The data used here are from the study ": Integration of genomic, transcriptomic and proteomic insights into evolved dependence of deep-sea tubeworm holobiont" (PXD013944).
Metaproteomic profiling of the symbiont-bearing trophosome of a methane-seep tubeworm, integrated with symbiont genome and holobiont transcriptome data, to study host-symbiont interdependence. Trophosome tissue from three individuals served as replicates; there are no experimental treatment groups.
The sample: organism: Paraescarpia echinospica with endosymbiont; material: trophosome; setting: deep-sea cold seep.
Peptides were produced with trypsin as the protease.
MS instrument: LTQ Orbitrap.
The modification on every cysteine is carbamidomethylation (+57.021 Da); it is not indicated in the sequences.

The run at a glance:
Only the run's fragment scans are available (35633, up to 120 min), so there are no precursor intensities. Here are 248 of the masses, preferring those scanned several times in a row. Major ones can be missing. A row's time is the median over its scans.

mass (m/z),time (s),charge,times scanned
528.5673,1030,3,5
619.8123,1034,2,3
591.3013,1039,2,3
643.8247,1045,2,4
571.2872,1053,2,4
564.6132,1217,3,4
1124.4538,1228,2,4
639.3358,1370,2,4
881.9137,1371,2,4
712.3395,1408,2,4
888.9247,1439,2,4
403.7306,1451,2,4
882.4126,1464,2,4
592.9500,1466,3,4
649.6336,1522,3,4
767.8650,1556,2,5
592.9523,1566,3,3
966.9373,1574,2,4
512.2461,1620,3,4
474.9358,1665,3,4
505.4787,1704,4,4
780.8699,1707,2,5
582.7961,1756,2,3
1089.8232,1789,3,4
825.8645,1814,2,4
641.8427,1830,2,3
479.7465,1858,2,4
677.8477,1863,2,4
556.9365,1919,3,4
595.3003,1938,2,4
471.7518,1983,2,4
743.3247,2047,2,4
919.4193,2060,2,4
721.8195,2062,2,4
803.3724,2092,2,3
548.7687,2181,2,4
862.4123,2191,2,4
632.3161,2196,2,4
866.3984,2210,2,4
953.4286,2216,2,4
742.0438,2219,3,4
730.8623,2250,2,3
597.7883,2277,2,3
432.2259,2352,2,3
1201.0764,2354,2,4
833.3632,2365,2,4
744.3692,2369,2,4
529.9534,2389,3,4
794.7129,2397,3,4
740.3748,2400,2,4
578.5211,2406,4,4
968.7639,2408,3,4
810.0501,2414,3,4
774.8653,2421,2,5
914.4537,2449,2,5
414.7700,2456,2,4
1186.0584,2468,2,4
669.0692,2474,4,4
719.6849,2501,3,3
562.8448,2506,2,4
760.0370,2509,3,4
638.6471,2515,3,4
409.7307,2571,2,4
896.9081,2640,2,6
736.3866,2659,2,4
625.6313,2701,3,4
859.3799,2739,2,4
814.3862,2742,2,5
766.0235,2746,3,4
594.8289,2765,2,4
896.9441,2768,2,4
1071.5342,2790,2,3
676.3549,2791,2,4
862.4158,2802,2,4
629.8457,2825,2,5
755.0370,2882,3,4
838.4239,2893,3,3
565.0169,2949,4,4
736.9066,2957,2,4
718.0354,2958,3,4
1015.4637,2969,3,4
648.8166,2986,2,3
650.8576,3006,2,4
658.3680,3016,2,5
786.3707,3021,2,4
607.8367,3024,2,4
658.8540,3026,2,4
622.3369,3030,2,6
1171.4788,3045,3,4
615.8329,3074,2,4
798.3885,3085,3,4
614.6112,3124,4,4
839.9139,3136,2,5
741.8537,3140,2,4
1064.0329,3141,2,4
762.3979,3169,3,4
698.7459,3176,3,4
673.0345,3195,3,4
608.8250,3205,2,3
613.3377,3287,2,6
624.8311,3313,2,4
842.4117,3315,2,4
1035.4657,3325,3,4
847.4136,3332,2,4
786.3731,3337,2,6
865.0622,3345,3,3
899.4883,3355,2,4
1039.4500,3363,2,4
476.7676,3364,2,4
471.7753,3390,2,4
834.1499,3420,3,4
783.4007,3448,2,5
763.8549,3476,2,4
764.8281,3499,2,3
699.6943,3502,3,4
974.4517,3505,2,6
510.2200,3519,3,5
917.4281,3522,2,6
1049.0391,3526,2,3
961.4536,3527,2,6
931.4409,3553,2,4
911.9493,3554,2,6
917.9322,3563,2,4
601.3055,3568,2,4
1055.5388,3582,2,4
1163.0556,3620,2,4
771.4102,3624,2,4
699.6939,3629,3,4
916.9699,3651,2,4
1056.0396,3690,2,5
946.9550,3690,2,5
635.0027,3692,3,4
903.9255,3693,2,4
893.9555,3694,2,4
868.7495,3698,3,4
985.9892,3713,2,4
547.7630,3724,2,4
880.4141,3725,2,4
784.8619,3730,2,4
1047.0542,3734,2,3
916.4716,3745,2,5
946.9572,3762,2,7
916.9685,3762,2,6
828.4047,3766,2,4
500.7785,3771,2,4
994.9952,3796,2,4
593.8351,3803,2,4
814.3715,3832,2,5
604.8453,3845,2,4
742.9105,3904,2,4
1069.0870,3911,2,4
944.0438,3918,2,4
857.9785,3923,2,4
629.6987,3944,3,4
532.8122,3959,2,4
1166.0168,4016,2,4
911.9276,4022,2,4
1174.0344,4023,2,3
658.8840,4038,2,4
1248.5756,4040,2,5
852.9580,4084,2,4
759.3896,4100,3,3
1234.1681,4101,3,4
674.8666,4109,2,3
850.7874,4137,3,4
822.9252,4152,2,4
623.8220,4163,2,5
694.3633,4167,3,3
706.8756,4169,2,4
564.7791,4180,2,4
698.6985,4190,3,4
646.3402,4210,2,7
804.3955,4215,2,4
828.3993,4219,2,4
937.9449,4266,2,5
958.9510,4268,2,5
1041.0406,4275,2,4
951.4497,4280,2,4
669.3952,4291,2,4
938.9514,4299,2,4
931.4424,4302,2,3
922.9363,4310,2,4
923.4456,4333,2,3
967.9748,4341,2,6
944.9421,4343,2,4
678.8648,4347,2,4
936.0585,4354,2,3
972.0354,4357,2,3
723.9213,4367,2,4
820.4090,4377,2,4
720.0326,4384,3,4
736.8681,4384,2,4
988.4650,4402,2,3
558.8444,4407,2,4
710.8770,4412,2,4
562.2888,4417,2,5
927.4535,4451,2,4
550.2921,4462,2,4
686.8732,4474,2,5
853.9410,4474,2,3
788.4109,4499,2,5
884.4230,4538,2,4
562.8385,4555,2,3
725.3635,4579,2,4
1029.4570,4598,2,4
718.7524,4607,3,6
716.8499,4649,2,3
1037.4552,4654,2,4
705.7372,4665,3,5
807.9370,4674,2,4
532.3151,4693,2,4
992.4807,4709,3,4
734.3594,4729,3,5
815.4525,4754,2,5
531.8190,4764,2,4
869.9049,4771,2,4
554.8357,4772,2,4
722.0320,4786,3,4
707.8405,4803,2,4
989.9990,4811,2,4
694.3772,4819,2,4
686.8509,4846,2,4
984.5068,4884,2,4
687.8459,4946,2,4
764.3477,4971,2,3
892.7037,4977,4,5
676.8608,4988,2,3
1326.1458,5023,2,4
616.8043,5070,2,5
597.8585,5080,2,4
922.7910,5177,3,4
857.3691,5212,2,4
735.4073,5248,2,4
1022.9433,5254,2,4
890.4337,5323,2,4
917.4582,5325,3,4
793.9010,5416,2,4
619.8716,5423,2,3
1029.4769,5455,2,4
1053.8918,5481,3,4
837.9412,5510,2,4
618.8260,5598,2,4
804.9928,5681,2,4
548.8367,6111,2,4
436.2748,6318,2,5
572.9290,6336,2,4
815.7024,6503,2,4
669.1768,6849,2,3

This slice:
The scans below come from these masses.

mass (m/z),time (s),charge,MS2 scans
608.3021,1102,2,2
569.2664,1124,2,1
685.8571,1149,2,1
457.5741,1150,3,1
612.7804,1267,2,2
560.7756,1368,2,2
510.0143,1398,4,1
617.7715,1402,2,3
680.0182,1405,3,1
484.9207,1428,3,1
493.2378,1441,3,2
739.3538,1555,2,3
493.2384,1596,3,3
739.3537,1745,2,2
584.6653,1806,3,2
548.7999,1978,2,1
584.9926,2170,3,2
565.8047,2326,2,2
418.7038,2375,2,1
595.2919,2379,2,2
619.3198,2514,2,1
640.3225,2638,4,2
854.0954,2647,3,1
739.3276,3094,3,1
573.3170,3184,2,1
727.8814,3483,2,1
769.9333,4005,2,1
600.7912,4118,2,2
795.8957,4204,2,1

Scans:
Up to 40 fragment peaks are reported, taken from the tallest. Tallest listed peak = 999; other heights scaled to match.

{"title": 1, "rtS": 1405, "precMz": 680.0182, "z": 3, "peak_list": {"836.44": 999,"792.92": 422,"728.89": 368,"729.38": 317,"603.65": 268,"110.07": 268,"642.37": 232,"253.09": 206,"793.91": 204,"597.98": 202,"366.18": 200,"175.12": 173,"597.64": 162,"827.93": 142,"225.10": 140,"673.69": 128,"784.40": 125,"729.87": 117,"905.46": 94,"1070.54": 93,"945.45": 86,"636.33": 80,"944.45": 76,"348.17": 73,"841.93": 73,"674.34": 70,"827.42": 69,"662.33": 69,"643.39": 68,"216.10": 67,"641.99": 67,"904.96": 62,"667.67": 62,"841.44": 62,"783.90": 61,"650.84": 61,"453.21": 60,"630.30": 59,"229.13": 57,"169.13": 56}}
Likeliest peptide: IDHSQVGNVCERPTVVAR via the M+1 peak (strong, 90%)
Ions assigned:
110.07,Imm-H
175.12,y1
216.10,internal SQ
225.10,internal HS
253.09,internal DH
348.17,b3-H2O
366.18,b3
453.21,b4
603.65,y16³⁺
641.99,y17³⁺
650.84,y11²⁺
662.33,b6-H2O
673.69,parent-H2O³⁺
728.89,y13²⁺
784.40,y14-NH3²⁺
792.92,y14²⁺
827.42,y15-H2O²⁺
827.93,y15-NH3²⁺
836.44,y15²⁺
904.96,y16²⁺
905.46,y16²⁺ isotope
1070.54,y9-NH3

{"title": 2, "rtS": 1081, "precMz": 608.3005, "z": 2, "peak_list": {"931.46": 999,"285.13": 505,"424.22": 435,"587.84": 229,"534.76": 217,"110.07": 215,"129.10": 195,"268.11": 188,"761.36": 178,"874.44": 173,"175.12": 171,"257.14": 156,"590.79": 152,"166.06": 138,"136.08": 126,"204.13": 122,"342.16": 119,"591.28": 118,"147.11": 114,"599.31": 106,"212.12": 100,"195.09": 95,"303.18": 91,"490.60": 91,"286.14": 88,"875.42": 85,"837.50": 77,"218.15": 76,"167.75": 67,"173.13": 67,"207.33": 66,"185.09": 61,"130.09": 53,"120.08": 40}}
Likeliest peptide: FHGLSNQEQR (strong, 95%)
Ions assigned:
110.07,Imm-H
120.08,Imm-F
175.12,y1
195.09,internal HG
257.14,a2
285.13,b2
303.18,y2
342.16,b3
534.76,y9²⁺
761.36,y6
874.44,y7
931.46,y8

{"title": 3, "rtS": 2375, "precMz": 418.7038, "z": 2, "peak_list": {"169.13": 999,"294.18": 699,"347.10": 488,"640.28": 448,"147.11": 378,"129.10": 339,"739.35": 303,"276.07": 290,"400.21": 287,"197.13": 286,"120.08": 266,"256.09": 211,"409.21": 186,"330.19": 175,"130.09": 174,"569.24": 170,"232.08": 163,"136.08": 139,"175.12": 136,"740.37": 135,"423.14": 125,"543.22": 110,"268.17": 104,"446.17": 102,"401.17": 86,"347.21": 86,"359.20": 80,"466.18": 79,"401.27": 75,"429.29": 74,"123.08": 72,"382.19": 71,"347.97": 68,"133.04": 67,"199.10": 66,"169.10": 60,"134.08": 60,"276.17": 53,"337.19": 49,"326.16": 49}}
Likeliest peptide: PVACDFK (very strong, 99%)
Ions assigned:
120.08,Imm-F
129.10,y1-H2O
130.09,y1-NH3
133.04,Imm-C(cam)
147.11,y1
169.13,a2
197.13,b2
232.08,internal AC
268.17,b3
276.07,internal CD
276.17,y2-H2O
294.18,y2
347.10,internal ACD
409.21,y3
423.14,internal CDF
446.17,internal VACD
543.22,b5
569.24,y4
640.28,y5
739.35,y6

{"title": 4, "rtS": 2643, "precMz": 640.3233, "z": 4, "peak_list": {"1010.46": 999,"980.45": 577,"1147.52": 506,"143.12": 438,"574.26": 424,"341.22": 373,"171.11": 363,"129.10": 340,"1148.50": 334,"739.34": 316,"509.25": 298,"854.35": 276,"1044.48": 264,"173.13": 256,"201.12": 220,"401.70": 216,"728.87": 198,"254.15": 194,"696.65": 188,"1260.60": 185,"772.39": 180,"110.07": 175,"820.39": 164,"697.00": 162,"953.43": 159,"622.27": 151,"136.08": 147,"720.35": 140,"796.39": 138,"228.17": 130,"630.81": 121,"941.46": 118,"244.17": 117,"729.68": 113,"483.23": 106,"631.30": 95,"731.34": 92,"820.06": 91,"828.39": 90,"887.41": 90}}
Likeliest peptide: VASIVKGEDDSPVLHGVDTEGYNR via the M+1 peak (very strong, 99%)
Ions assigned:
110.07,Imm-H
136.08,Imm-Y
143.12,a2
171.11,b2
173.13,internal SI-CO
201.12,internal SI
228.17,internal VK
509.25,y4
574.26,y10²⁺
630.81,y11²⁺
696.65,y19³⁺
720.35,y13-NH3²⁺
728.87,y13²⁺
729.68,y20³⁺
739.34,y6
772.39,y14²⁺
796.39,y22³⁺
820.06,y23³⁺
820.39,y23³⁺ isotope
854.35,y7
887.41,y16²⁺
953.43,y8
980.45,y18²⁺
1010.46,y9
1044.48,y19²⁺
1147.52,y10
1260.60,y11

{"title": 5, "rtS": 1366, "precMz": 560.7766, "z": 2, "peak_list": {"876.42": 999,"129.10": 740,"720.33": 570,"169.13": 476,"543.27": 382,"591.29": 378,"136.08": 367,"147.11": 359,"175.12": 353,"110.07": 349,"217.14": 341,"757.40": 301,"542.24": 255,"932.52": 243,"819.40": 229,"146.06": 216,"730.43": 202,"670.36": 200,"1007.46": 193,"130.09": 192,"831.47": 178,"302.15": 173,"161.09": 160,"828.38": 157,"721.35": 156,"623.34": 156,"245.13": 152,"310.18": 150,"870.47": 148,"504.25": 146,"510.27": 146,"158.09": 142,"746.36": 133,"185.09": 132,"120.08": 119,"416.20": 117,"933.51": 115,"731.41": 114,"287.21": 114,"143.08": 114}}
Likeliest peptide: LMGVESTGNGR (very strong, 99%)
Ions assigned:
158.09,y1-NH3
175.12,y1
217.14,a2
245.13,b2
302.15,b3
504.25,y5
591.29,y6
720.33,y7
819.40,y8
876.42,y9
1007.46,y10

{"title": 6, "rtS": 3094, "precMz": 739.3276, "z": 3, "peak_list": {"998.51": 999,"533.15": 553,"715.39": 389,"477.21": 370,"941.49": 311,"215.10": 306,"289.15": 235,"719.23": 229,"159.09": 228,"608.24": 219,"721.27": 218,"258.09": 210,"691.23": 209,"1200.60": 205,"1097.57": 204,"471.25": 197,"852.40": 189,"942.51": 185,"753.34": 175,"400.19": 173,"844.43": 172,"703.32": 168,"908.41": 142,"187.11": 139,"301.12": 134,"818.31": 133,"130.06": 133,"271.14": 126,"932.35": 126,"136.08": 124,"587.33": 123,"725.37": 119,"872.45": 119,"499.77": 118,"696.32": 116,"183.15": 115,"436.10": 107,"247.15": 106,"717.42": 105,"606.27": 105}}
Likeliest peptide: VDGQPCCDWVGPEGAGHFVK via the M+1 peak (moderate, 70%); else VDGQ(+0.98)PCCDWVGPEGAGHFVK (very weak, 20%)
The extra dalton could be deamidation or an isotope peak.
Ions assigned (best match):
159.09,Imm-W
187.11,a2
215.10,b2
436.10,internal CCD
471.25,y9²⁺
533.15,internal PCCD
587.33,y5
715.39,y7
719.23,internal PCCDW
844.43,y8
941.49,y9
998.51,y10
1097.57,y11

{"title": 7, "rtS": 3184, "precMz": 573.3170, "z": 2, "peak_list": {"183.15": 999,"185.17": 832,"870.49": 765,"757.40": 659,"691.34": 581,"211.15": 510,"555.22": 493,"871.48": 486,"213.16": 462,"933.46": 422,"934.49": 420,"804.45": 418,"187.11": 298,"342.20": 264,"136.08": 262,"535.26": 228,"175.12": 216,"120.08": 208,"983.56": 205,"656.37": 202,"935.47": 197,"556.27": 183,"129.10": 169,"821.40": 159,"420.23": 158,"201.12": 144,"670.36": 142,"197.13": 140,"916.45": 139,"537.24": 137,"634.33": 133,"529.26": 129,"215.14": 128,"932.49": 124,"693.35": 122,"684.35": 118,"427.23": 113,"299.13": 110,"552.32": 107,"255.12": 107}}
Likeliest peptide: LVEIGVDCLK (strong, 95%)
Ions assigned:
129.10,y1-H2O
185.17,a2
213.16,b2
342.20,b3
420.23,y3
535.26,y4
634.33,y5
691.34,y6
916.45,y8-NH3
933.46,y8

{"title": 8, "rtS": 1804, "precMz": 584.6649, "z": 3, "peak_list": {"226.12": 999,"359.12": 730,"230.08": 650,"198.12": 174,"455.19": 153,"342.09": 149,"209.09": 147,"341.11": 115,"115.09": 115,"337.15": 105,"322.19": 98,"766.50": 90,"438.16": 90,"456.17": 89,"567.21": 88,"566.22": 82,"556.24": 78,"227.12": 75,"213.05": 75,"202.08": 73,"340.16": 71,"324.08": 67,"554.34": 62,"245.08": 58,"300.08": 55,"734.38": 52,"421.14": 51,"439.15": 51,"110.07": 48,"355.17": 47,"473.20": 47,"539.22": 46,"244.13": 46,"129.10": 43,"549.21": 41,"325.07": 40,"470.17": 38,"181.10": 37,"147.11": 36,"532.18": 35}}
Likeliest peptide: RLVLAVNHNGPATNFK via the M+1 peak (weak, 40%)
Ions assigned:
110.07,Imm-H
129.10,y1-H2O
147.11,y1
734.38,y7
766.50,b7

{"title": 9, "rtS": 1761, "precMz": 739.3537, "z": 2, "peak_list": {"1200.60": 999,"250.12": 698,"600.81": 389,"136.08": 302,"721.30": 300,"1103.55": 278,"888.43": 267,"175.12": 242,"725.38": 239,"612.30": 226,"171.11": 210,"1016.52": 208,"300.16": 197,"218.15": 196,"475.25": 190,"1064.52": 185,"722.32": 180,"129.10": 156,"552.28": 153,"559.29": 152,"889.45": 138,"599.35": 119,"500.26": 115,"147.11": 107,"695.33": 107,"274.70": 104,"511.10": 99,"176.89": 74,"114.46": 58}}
Likeliest peptide: NYPSQYLHYHR (very strong, 99%)
Ions assigned:
136.08,Imm-Y
175.12,y1
250.12,a2
475.25,y3
552.28,y8²⁺
600.81,y9²⁺
612.30,y4
725.38,y5
888.43,y6
1016.52,y7
1103.55,y8
1200.60,y9

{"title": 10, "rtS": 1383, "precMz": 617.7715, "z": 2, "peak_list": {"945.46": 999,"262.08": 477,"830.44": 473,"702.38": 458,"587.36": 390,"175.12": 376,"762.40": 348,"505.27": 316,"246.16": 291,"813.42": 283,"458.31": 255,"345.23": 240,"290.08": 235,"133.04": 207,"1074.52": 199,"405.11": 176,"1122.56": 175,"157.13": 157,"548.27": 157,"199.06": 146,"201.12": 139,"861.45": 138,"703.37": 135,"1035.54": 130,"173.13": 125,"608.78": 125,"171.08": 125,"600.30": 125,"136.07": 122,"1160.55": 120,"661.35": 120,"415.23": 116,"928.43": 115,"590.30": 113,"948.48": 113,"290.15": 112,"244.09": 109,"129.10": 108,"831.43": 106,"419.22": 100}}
Likeliest peptide: CEDQDELVAR (very strong, 99%)
Ions assigned:
133.04,a1
175.12,y1
246.16,y2
262.08,a2
290.08,b2
345.23,y3
405.11,b3
458.31,y4
587.36,y5
702.38,y6
813.42,y7-NH3
830.44,y7
928.43,y8-NH3
945.46,y8
1074.52,y9

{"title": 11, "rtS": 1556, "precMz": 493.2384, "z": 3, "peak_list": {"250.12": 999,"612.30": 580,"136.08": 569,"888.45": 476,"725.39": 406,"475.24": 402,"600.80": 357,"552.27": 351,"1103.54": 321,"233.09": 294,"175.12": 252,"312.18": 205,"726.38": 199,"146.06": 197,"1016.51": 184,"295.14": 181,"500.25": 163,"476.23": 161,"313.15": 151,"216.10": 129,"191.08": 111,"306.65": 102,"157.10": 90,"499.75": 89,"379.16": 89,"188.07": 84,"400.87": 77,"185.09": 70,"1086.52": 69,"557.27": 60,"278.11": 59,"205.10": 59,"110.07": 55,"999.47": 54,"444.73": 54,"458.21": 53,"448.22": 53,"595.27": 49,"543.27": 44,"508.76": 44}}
The same neutral mass as scan 9, in a different charge state, but 3 min earlier. Shared peaks include scan 9's y3, y4, y5, y6, y7, y8, y8²⁺ and y9²⁺.
Likeliest peptide: NYPSQYLHYHR (very strong, 99%)
Ions assigned:
110.07,Imm-H
136.08,Imm-Y
157.10,internal PS-CO
175.12,y1
185.09,internal PS
216.10,internal SQ
250.12,a2
278.11,b2
295.14,internal PSQ-H2O
306.65,y4²⁺
312.18,y2
313.15,internal PSQ
379.16,internal SQY
400.87,y9³⁺
444.73,y6²⁺
458.21,y3-NH3
475.24,y3
500.25,y7-NH3²⁺
508.76,y7²⁺
543.27,y8-H2O²⁺
552.27,y8²⁺
595.27,y4-NH3
600.80,y9²⁺
612.30,y4
725.39,y5
888.45,y6
999.47,y7-NH3
1016.51,y7
1086.52,y8-NH3
1103.54,y8

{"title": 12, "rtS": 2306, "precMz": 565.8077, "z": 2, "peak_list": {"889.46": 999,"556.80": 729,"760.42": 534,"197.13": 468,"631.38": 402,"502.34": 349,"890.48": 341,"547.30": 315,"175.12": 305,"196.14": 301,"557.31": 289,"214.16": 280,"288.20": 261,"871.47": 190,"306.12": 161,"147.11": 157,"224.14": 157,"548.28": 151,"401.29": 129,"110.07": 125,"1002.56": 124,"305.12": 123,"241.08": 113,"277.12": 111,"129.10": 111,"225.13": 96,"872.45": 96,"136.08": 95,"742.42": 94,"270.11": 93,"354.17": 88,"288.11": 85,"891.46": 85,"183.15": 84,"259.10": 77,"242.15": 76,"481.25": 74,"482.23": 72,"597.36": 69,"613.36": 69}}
Likeliest peptide: QLEEETILR (very strong, 99%)
Ions assigned:
175.12,y1
214.16,a2
224.14,b2-H2O
225.13,b2-NH3
242.15,b2
288.20,y2
354.17,b3-NH3
401.29,y3
482.23,b4-H2O
502.34,y4
556.80,parent-H2O²⁺
613.36,y5-H2O
631.38,y5
742.42,y6-H2O
760.42,y6
872.45,y7-NH3
889.46,y7
1002.56,y8

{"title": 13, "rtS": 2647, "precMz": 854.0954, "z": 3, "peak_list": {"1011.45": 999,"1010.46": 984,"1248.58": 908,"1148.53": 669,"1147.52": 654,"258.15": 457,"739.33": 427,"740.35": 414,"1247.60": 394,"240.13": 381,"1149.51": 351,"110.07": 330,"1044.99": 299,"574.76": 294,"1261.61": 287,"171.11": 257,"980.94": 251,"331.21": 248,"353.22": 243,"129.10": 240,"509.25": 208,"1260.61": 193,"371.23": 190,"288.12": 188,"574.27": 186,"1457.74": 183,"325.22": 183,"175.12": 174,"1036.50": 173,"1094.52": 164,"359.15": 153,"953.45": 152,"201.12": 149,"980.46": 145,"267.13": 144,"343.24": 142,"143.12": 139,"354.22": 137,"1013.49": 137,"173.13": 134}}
Likeliest peptide: VASIVKGEDDSPVLHGVDTEGYNR via the M+3 peak (strong, 90%)
Ions assigned:
110.07,Imm-H
143.12,a2
171.11,b2
173.13,internal SI-CO
175.12,y1
201.12,internal SI
240.13,b3-H2O
258.15,b3
288.12,internal TEG
343.24,a4
353.22,b4-H2O
371.23,b4
509.25,y4
574.27,y10²⁺
574.76,y10²⁺ isotope
739.33,y6
953.45,y8
1010.46,y9
1011.45,y9 isotope
1044.99,b21-NH3²⁺
1147.52,y10
1148.53,y10 isotope
1260.61,y11
1261.61,y11 isotope

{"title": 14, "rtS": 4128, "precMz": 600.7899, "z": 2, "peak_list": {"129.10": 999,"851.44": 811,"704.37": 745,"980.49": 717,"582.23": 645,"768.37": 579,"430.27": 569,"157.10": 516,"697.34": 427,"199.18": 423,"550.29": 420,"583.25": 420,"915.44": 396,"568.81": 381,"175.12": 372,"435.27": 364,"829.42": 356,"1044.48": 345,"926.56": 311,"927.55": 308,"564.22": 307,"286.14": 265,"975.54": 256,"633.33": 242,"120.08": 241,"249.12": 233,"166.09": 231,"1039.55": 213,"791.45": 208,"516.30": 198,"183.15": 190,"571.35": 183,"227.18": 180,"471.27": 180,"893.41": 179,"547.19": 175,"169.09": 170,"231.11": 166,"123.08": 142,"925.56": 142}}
Likeliest peptide: GVEFAM(+15.99)DFLR (very strong, 99%)
Ions assigned:
120.08,Imm-F
129.10,a2
157.10,b2
175.12,y1
286.14,b3
435.27,y3
550.29,y4
633.33,y5-CH4SO
697.34,y5
704.37,y6-CH4SO
768.37,y6
851.44,y7-CH4SO
915.44,y7
980.49,y8-CH4SO
1044.48,y8

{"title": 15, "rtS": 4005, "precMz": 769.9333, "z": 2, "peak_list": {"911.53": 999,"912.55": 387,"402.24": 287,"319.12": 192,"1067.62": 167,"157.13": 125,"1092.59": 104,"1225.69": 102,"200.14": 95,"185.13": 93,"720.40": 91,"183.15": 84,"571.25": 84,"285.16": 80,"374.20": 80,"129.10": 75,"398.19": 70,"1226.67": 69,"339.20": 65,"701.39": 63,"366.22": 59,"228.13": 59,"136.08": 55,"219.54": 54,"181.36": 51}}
Likeliest peptide: ALEGTGVPLIADGGLR (strong, 90%)
Ions assigned:
157.13,a2
185.13,b2
402.24,y4
701.39,y7
911.53,y9
1067.62,y11
1225.69,y13

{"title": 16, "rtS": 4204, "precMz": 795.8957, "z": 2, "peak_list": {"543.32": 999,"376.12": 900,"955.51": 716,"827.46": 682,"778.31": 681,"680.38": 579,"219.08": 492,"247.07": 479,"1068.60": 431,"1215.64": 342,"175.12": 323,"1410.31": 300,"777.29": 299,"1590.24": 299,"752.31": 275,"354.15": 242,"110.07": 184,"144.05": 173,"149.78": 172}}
Likeliest peptide: DMEFIQFHPTGLR (very strong, 99%)
Ions assigned:
110.07,Imm-H
175.12,y1
219.08,a2
247.07,b2
376.12,b3
543.32,y5
680.38,y6
827.46,y7
955.51,y8
1068.60,y9
1215.64,y10

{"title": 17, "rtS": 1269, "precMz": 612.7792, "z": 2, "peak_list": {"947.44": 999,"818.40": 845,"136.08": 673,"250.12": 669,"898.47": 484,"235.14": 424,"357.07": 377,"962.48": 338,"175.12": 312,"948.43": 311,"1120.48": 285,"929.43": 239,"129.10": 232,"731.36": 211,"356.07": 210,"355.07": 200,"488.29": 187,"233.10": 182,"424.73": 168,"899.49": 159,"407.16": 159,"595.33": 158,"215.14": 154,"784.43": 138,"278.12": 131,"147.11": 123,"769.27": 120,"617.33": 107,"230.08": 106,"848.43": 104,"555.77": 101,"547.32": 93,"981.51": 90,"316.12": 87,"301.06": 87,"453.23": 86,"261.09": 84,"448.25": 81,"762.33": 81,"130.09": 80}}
Likeliest peptide: NYESNEEAIR (very strong, 99%)
Ions assigned:
136.08,Imm-Y
175.12,y1
250.12,a2
261.09,b2-NH3
278.12,b2
407.16,b3
488.29,y4
617.33,y5
731.36,y6
818.40,y7
929.43,y8-H2O
947.44,y8

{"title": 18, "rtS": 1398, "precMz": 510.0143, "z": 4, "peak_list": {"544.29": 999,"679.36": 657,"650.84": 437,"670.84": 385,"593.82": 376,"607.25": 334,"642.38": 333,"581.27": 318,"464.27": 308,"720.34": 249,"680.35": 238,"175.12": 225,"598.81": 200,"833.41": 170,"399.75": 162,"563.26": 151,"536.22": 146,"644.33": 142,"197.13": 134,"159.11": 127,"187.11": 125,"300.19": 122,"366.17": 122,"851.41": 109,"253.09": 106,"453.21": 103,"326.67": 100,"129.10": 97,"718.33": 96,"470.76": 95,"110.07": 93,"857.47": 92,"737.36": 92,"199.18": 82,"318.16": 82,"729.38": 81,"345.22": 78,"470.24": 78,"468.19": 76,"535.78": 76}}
Likeliest peptide: IDHSQVGNVCERPTVVAR (very strong, 99%)
Ions assigned:
110.07,Imm-H
175.12,y1
253.09,internal DH
300.19,internal TVV
345.22,y3
366.17,b3
399.75,y7²⁺
453.21,b4
464.27,y8²⁺
535.78,y9-NH3²⁺
544.29,y9²⁺
563.26,b5-H2O
581.27,b5
593.82,y10²⁺
642.38,y6
650.84,y11²⁺
670.84,y12-NH3²⁺
679.36,y12²⁺
680.35,b6
720.34,b7-NH3
737.36,b7
851.41,b8

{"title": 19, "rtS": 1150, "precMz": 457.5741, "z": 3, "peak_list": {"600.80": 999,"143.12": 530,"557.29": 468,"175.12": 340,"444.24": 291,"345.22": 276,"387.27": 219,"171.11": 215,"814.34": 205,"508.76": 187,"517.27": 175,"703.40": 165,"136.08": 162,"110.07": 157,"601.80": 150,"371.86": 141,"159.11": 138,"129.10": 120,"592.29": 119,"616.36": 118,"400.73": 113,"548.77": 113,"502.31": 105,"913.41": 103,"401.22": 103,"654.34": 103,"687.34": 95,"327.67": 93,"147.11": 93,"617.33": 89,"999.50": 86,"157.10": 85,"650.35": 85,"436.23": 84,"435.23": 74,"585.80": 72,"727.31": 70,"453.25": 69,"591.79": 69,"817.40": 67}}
Likeliest peptide: AVSPENRDDVIR (very strong, 99%)
Ions assigned:
143.12,a2
171.11,b2
175.12,y1
371.86,y9³⁺
387.27,y3
435.23,y7-H2O²⁺
444.24,y7²⁺
502.31,y4
508.76,y8²⁺
548.77,y9-NH3²⁺
557.29,y9²⁺
591.79,y10-H2O²⁺
592.29,y10-NH3²⁺
600.80,y10²⁺
617.33,y5
650.35,y11²⁺
999.50,y8-NH3

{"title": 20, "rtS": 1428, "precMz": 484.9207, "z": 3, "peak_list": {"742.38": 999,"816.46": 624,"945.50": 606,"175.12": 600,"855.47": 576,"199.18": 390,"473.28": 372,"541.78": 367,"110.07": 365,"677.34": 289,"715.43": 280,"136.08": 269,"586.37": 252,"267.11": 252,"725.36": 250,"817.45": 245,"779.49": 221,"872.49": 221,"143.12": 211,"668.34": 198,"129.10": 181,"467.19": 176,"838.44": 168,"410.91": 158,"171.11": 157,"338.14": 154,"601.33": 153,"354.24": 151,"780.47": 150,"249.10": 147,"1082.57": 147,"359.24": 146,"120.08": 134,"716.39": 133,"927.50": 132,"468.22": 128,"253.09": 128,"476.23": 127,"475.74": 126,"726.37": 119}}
Likeliest peptide: VAAEHETEINALR (very strong, 99%)
Ions assigned:
110.07,Imm-H
143.12,a2
171.11,b2
175.12,y1
249.10,internal EH-H2O
267.11,internal EH
359.24,y3
473.28,y4
541.78,y9²⁺
586.37,y5
668.34,y12-H2O²⁺
677.34,y12²⁺
816.46,y7
927.50,y8-H2O
945.50,y8
1082.57,y9

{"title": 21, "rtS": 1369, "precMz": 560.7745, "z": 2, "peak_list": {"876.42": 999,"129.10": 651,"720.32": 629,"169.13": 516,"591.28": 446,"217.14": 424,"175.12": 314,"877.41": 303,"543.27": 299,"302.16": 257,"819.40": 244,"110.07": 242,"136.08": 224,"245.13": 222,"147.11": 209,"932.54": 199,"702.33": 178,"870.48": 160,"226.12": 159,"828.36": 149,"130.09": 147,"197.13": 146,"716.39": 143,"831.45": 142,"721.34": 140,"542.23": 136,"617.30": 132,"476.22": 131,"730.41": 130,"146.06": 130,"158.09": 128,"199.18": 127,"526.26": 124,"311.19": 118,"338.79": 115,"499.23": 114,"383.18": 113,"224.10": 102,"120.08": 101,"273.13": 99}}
The same precursor as scan 5 and at about the same time. Recurring here: scan 5's b2, b3, y1, y6, y7, y8 and y9.
Likeliest peptide: LMGVESTGNGR (very strong, 99%)
Ions assigned:
158.09,y1-NH3
175.12,y1
217.14,a2
245.13,b2
302.16,b3
591.28,y6
617.30,b6
720.32,y7
819.40,y8
876.42,y9

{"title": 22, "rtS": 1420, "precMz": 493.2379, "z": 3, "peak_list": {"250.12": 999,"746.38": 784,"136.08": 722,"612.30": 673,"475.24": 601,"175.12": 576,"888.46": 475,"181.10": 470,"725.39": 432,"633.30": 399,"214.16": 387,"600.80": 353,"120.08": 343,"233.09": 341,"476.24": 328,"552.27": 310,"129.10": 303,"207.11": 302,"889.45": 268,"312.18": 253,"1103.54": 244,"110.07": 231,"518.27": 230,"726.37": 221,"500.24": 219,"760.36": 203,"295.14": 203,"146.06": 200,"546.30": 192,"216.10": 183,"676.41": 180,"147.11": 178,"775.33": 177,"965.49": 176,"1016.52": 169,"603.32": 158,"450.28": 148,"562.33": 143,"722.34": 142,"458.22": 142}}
Same neutral mass as scan 9, in a different charge state, but 6 min earlier. Recurring here: scan 9's y1, y3, y4, y5, y7, y8, y8²⁺ and y9²⁺.
Likeliest peptide: NYPSQYLHYHR (very strong, 99%)
Ions assigned:
110.07,Imm-H
136.08,Imm-Y
175.12,y1
216.10,internal SQ
250.12,a2
312.18,y2
458.22,y3-NH3
475.24,y3
500.24,y7-NH3²⁺
552.27,y8²⁺
600.80,y9²⁺
612.30,y4
725.39,y5
888.46,y6
1016.52,y7
1103.54,y8

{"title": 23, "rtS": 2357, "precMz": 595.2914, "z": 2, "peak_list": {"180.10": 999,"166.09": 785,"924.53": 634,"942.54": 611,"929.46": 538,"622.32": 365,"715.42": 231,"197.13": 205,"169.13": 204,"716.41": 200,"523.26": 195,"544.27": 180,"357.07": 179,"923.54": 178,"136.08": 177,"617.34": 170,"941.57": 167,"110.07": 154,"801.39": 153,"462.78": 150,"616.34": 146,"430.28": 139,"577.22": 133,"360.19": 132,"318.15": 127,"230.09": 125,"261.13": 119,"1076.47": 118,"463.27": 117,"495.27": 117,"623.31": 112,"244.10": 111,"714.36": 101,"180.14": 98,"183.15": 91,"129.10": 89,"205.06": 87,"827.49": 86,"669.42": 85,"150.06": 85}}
Likeliest peptide: LM(+15.99)GASGIHVGTM (very strong, 99%)
Ions assigned:
110.07,Imm-H
150.06,y1
197.13,b2-CH4SO
261.13,b2
318.15,b3
714.36,y7
801.39,y8
929.46,y10
1076.47,y11

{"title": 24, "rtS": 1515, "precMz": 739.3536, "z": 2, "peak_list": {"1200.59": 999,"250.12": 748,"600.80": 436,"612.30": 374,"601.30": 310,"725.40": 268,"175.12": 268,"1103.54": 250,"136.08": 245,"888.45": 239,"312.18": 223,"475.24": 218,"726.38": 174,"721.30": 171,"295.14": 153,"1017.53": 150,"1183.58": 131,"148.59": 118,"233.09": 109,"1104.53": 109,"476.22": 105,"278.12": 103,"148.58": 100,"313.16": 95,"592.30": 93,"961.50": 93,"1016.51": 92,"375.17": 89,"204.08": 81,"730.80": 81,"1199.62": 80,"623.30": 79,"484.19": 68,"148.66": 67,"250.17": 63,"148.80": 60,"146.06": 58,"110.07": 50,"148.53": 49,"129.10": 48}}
The same precursor as scan 9, but 4 min earlier. The peaks in common include that scan's y3, y4, y5, y6, y7, y8, y9 and y9²⁺.
Likeliest peptide: NYPSQYLHYHR (very strong, 99%)
Ions assigned:
110.07,Imm-H
136.08,Imm-Y
175.12,y1
250.12,a2
278.12,b2
312.18,y2
375.17,b3
475.24,y3
476.22,internal YPSQ
592.30,y9-NH3²⁺
600.80,y9²⁺
612.30,y4
725.40,y5
888.45,y6
1016.51,y7
1103.54,y8
1183.58,y9-NH3
1200.59,y9

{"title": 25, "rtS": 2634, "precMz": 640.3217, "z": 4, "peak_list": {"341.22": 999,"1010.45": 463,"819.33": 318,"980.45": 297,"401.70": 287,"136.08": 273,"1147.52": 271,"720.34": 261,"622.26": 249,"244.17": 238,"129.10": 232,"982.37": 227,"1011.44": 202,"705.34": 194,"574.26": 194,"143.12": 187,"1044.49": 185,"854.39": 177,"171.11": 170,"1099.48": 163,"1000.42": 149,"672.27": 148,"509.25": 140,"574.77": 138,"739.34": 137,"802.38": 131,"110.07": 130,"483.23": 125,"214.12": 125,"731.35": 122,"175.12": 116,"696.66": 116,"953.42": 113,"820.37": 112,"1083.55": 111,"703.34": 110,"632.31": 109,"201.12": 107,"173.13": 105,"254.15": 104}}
Likeliest peptide: VASIVKGEDDSPVLHGVDTEGYNR via the M+1 peak (strong, 90%)
Ions assigned:
110.07,Imm-H
136.08,Imm-Y
143.12,a2
171.11,b2
175.12,y1
509.25,y4
574.26,y10²⁺
696.66,y19³⁺
739.34,y6
953.42,y8
980.45,y18²⁺
1010.45,y9
1044.49,y19²⁺
1147.52,y10

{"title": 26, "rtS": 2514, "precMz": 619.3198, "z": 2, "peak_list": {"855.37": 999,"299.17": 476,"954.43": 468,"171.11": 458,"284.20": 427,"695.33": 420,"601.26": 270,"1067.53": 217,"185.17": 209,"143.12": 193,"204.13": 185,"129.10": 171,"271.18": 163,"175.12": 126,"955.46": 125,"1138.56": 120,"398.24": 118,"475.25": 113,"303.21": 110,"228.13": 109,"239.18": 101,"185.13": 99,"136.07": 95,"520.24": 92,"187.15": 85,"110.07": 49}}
Likeliest peptide: VALVCGYGDVGK (very strong, 99%)
Ions assigned:
129.10,y1-H2O
136.07,Imm-Y
143.12,a2
171.11,b2
185.13,internal AL
204.13,y2
284.20,b3
303.21,y3
475.25,y5
695.33,y7
855.37,y8
954.43,y9
1067.53,y10
1138.56,y11

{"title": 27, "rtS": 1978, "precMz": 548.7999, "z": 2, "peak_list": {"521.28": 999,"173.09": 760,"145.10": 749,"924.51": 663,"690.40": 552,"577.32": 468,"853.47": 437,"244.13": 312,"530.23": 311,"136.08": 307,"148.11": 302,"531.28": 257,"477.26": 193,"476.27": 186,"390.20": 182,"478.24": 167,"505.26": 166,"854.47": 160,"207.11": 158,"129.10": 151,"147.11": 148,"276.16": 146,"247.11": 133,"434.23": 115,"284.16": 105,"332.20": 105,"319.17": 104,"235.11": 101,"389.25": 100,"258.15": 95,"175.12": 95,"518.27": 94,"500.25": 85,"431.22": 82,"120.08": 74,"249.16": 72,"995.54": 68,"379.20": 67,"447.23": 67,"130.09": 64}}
Likeliest peptide: TAAYITSIEK (very strong, 99%)
Ions assigned:
129.10,y1-H2O
130.09,y1-NH3
136.08,Imm-Y
145.10,a2
147.11,y1
173.09,b2
207.11,internal AY-CO
235.11,internal AY
244.13,b3
258.15,y2-H2O
276.16,y2
476.27,y4
577.32,y5
690.40,y6
853.47,y7
924.51,y8
995.54,y9

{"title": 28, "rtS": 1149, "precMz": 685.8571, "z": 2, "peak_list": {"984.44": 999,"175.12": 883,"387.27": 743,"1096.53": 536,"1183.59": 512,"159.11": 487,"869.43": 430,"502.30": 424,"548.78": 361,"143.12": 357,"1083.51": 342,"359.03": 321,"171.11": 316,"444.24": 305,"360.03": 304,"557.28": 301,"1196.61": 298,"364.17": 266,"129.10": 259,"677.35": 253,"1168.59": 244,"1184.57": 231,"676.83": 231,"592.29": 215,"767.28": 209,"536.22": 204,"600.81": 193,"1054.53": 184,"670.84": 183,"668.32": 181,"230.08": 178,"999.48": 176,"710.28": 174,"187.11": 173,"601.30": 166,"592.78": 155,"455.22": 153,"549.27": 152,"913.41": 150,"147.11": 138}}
The same neutral mass as scan 19, in a different charge state and at about the same time. Recurring here: scan 19's b2, y1, y3, y4, y7²⁺, y9²⁺ and y10²⁺.
Likeliest peptide: AVSPENRDDVIR (very strong, 99%)
Ions assigned:
143.12,a2
159.11,internal VS-CO
171.11,b2
175.12,y1
187.11,internal VS
387.27,y3
444.24,y7²⁺
502.30,y4
548.78,y9-NH3²⁺
557.28,y9²⁺
592.29,y10-NH3²⁺
600.81,y10²⁺
677.35,parent-NH3²⁺
869.43,b8
984.44,b9
999.48,y8-NH3
1083.51,b10
1096.53,y9-NH3
1168.59,a11
1183.59,y10-NH3
1196.61,b11

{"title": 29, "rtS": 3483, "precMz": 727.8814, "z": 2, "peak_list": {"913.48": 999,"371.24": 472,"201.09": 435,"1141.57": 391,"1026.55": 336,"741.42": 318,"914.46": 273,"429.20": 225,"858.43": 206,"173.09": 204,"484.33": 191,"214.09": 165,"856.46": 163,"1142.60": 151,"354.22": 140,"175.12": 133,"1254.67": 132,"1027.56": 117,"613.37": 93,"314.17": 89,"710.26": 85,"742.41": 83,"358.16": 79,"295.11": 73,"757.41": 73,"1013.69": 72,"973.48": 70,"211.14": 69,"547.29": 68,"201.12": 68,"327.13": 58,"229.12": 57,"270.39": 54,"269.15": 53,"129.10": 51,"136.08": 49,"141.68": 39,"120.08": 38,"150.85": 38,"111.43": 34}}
Likeliest peptide: AELDIGDQEIPVR (very strong, 99%)
Ions assigned:
173.09,a2
175.12,y1
201.09,b2
211.14,internal IP
314.17,b3
354.22,y3-NH3
358.16,internal ELD
371.24,y3
429.20,b4
484.33,y4
613.37,y5
741.42,y6
856.46,y7
913.48,y8
1026.55,y9
1141.57,y10
1254.67,y11

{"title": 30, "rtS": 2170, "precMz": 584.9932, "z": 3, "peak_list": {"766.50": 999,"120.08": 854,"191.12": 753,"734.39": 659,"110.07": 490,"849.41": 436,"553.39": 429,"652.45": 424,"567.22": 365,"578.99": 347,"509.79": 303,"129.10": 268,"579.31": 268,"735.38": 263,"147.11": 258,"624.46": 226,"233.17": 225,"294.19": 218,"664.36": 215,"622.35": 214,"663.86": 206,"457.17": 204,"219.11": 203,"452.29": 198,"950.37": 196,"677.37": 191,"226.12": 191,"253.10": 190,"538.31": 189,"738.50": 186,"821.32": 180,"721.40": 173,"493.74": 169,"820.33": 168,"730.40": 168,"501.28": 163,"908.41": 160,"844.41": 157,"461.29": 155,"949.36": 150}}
Likeliest peptide: RLVLAVNHN(+0.98)GPATNFK via the M+1 peak (strong, 85%)
Ions assigned:
110.07,Imm-H
120.08,Imm-F
129.10,y1-H2O
147.11,y1
226.12,internal GPA
233.17,b4-NH3²⁺
253.10,internal HN(+0.98)
294.19,y2
452.29,b8²⁺
493.74,y9²⁺
501.28,b9-NH3²⁺
509.79,b9²⁺
538.31,b10²⁺
553.39,b5
578.99,parent-NH3³⁺
622.35,b12²⁺
624.46,a6
652.45,b6
663.86,b13-H2O²⁺
664.36,b13-NH3²⁺
677.37,y6
721.40,b14-NH3²⁺
734.39,y7
738.50,a7
766.50,b7
849.41,y8

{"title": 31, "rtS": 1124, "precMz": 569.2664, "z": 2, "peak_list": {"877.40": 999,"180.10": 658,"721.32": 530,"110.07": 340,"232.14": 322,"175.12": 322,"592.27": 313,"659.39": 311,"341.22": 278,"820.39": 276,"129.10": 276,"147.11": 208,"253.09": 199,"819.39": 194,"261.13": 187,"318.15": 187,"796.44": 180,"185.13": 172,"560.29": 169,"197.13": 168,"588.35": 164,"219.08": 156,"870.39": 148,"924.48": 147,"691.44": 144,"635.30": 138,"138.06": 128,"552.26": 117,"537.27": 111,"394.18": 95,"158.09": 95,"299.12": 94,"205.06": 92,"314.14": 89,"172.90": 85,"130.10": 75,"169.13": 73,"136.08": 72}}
Likeliest peptide: LM(+15.99)GVESTGN(+0.98)GR (strong, 95%)
Ions assigned:
158.09,y1-NH3
175.12,y1
197.13,b2-CH4SO
232.14,y2
261.13,b2
318.15,b3
537.27,parent-CH4SO²⁺
592.27,y6
721.32,y7
820.39,y8
877.40,y9

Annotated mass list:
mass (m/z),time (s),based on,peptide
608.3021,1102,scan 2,FHGLSNQEQR
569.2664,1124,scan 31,LM(+15.99)GVESTGN(+0.98)GR
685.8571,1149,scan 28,AVSPENRDDVIR
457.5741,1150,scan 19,AVSPENRDDVIR
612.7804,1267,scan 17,NYESNEEAIR
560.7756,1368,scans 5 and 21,LMGVESTGNGR
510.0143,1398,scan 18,IDHSQVGNVCERPTVVAR
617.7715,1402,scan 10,CEDQDELVAR
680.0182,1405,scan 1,IDHSQVGNVCERPTVVAR via the M+1 peak
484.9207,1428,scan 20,VAAEHETEINALR
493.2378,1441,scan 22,NYPSQYLHYHR
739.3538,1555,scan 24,NYPSQYLHYHR
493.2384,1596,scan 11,NYPSQYLHYHR
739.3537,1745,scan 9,NYPSQYLHYHR
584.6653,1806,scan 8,RLVLAVNHNGPATNFK via the M+1 peak (only a guess)
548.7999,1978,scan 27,TAAYITSIEK
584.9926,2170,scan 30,RLVLAVNHN(+0.98)GPATNFK via the M+1 peak
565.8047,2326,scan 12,QLEEETILR
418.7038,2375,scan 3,PVACDFK
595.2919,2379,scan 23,LM(+15.99)GASGIHVGTM
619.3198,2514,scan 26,VALVCGYGDVGK
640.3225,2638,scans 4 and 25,VASIVKGEDDSPVLHGVDTEGYNR via the M+1 peak
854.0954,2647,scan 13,VASIVKGEDDSPVLHGVDTEGYNR via the M+3 peak
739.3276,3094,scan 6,VDGQPCCDWVGPEGAGHFVK via the M+1 peak (uncertain)
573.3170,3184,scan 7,LVEIGVDCLK
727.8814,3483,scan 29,AELDIGDQEIPVR
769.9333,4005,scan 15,ALEGTGVPLIADGGLR
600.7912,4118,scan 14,GVEFAM(+15.99)DFLR
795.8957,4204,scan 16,DMEFIQFHPTGLR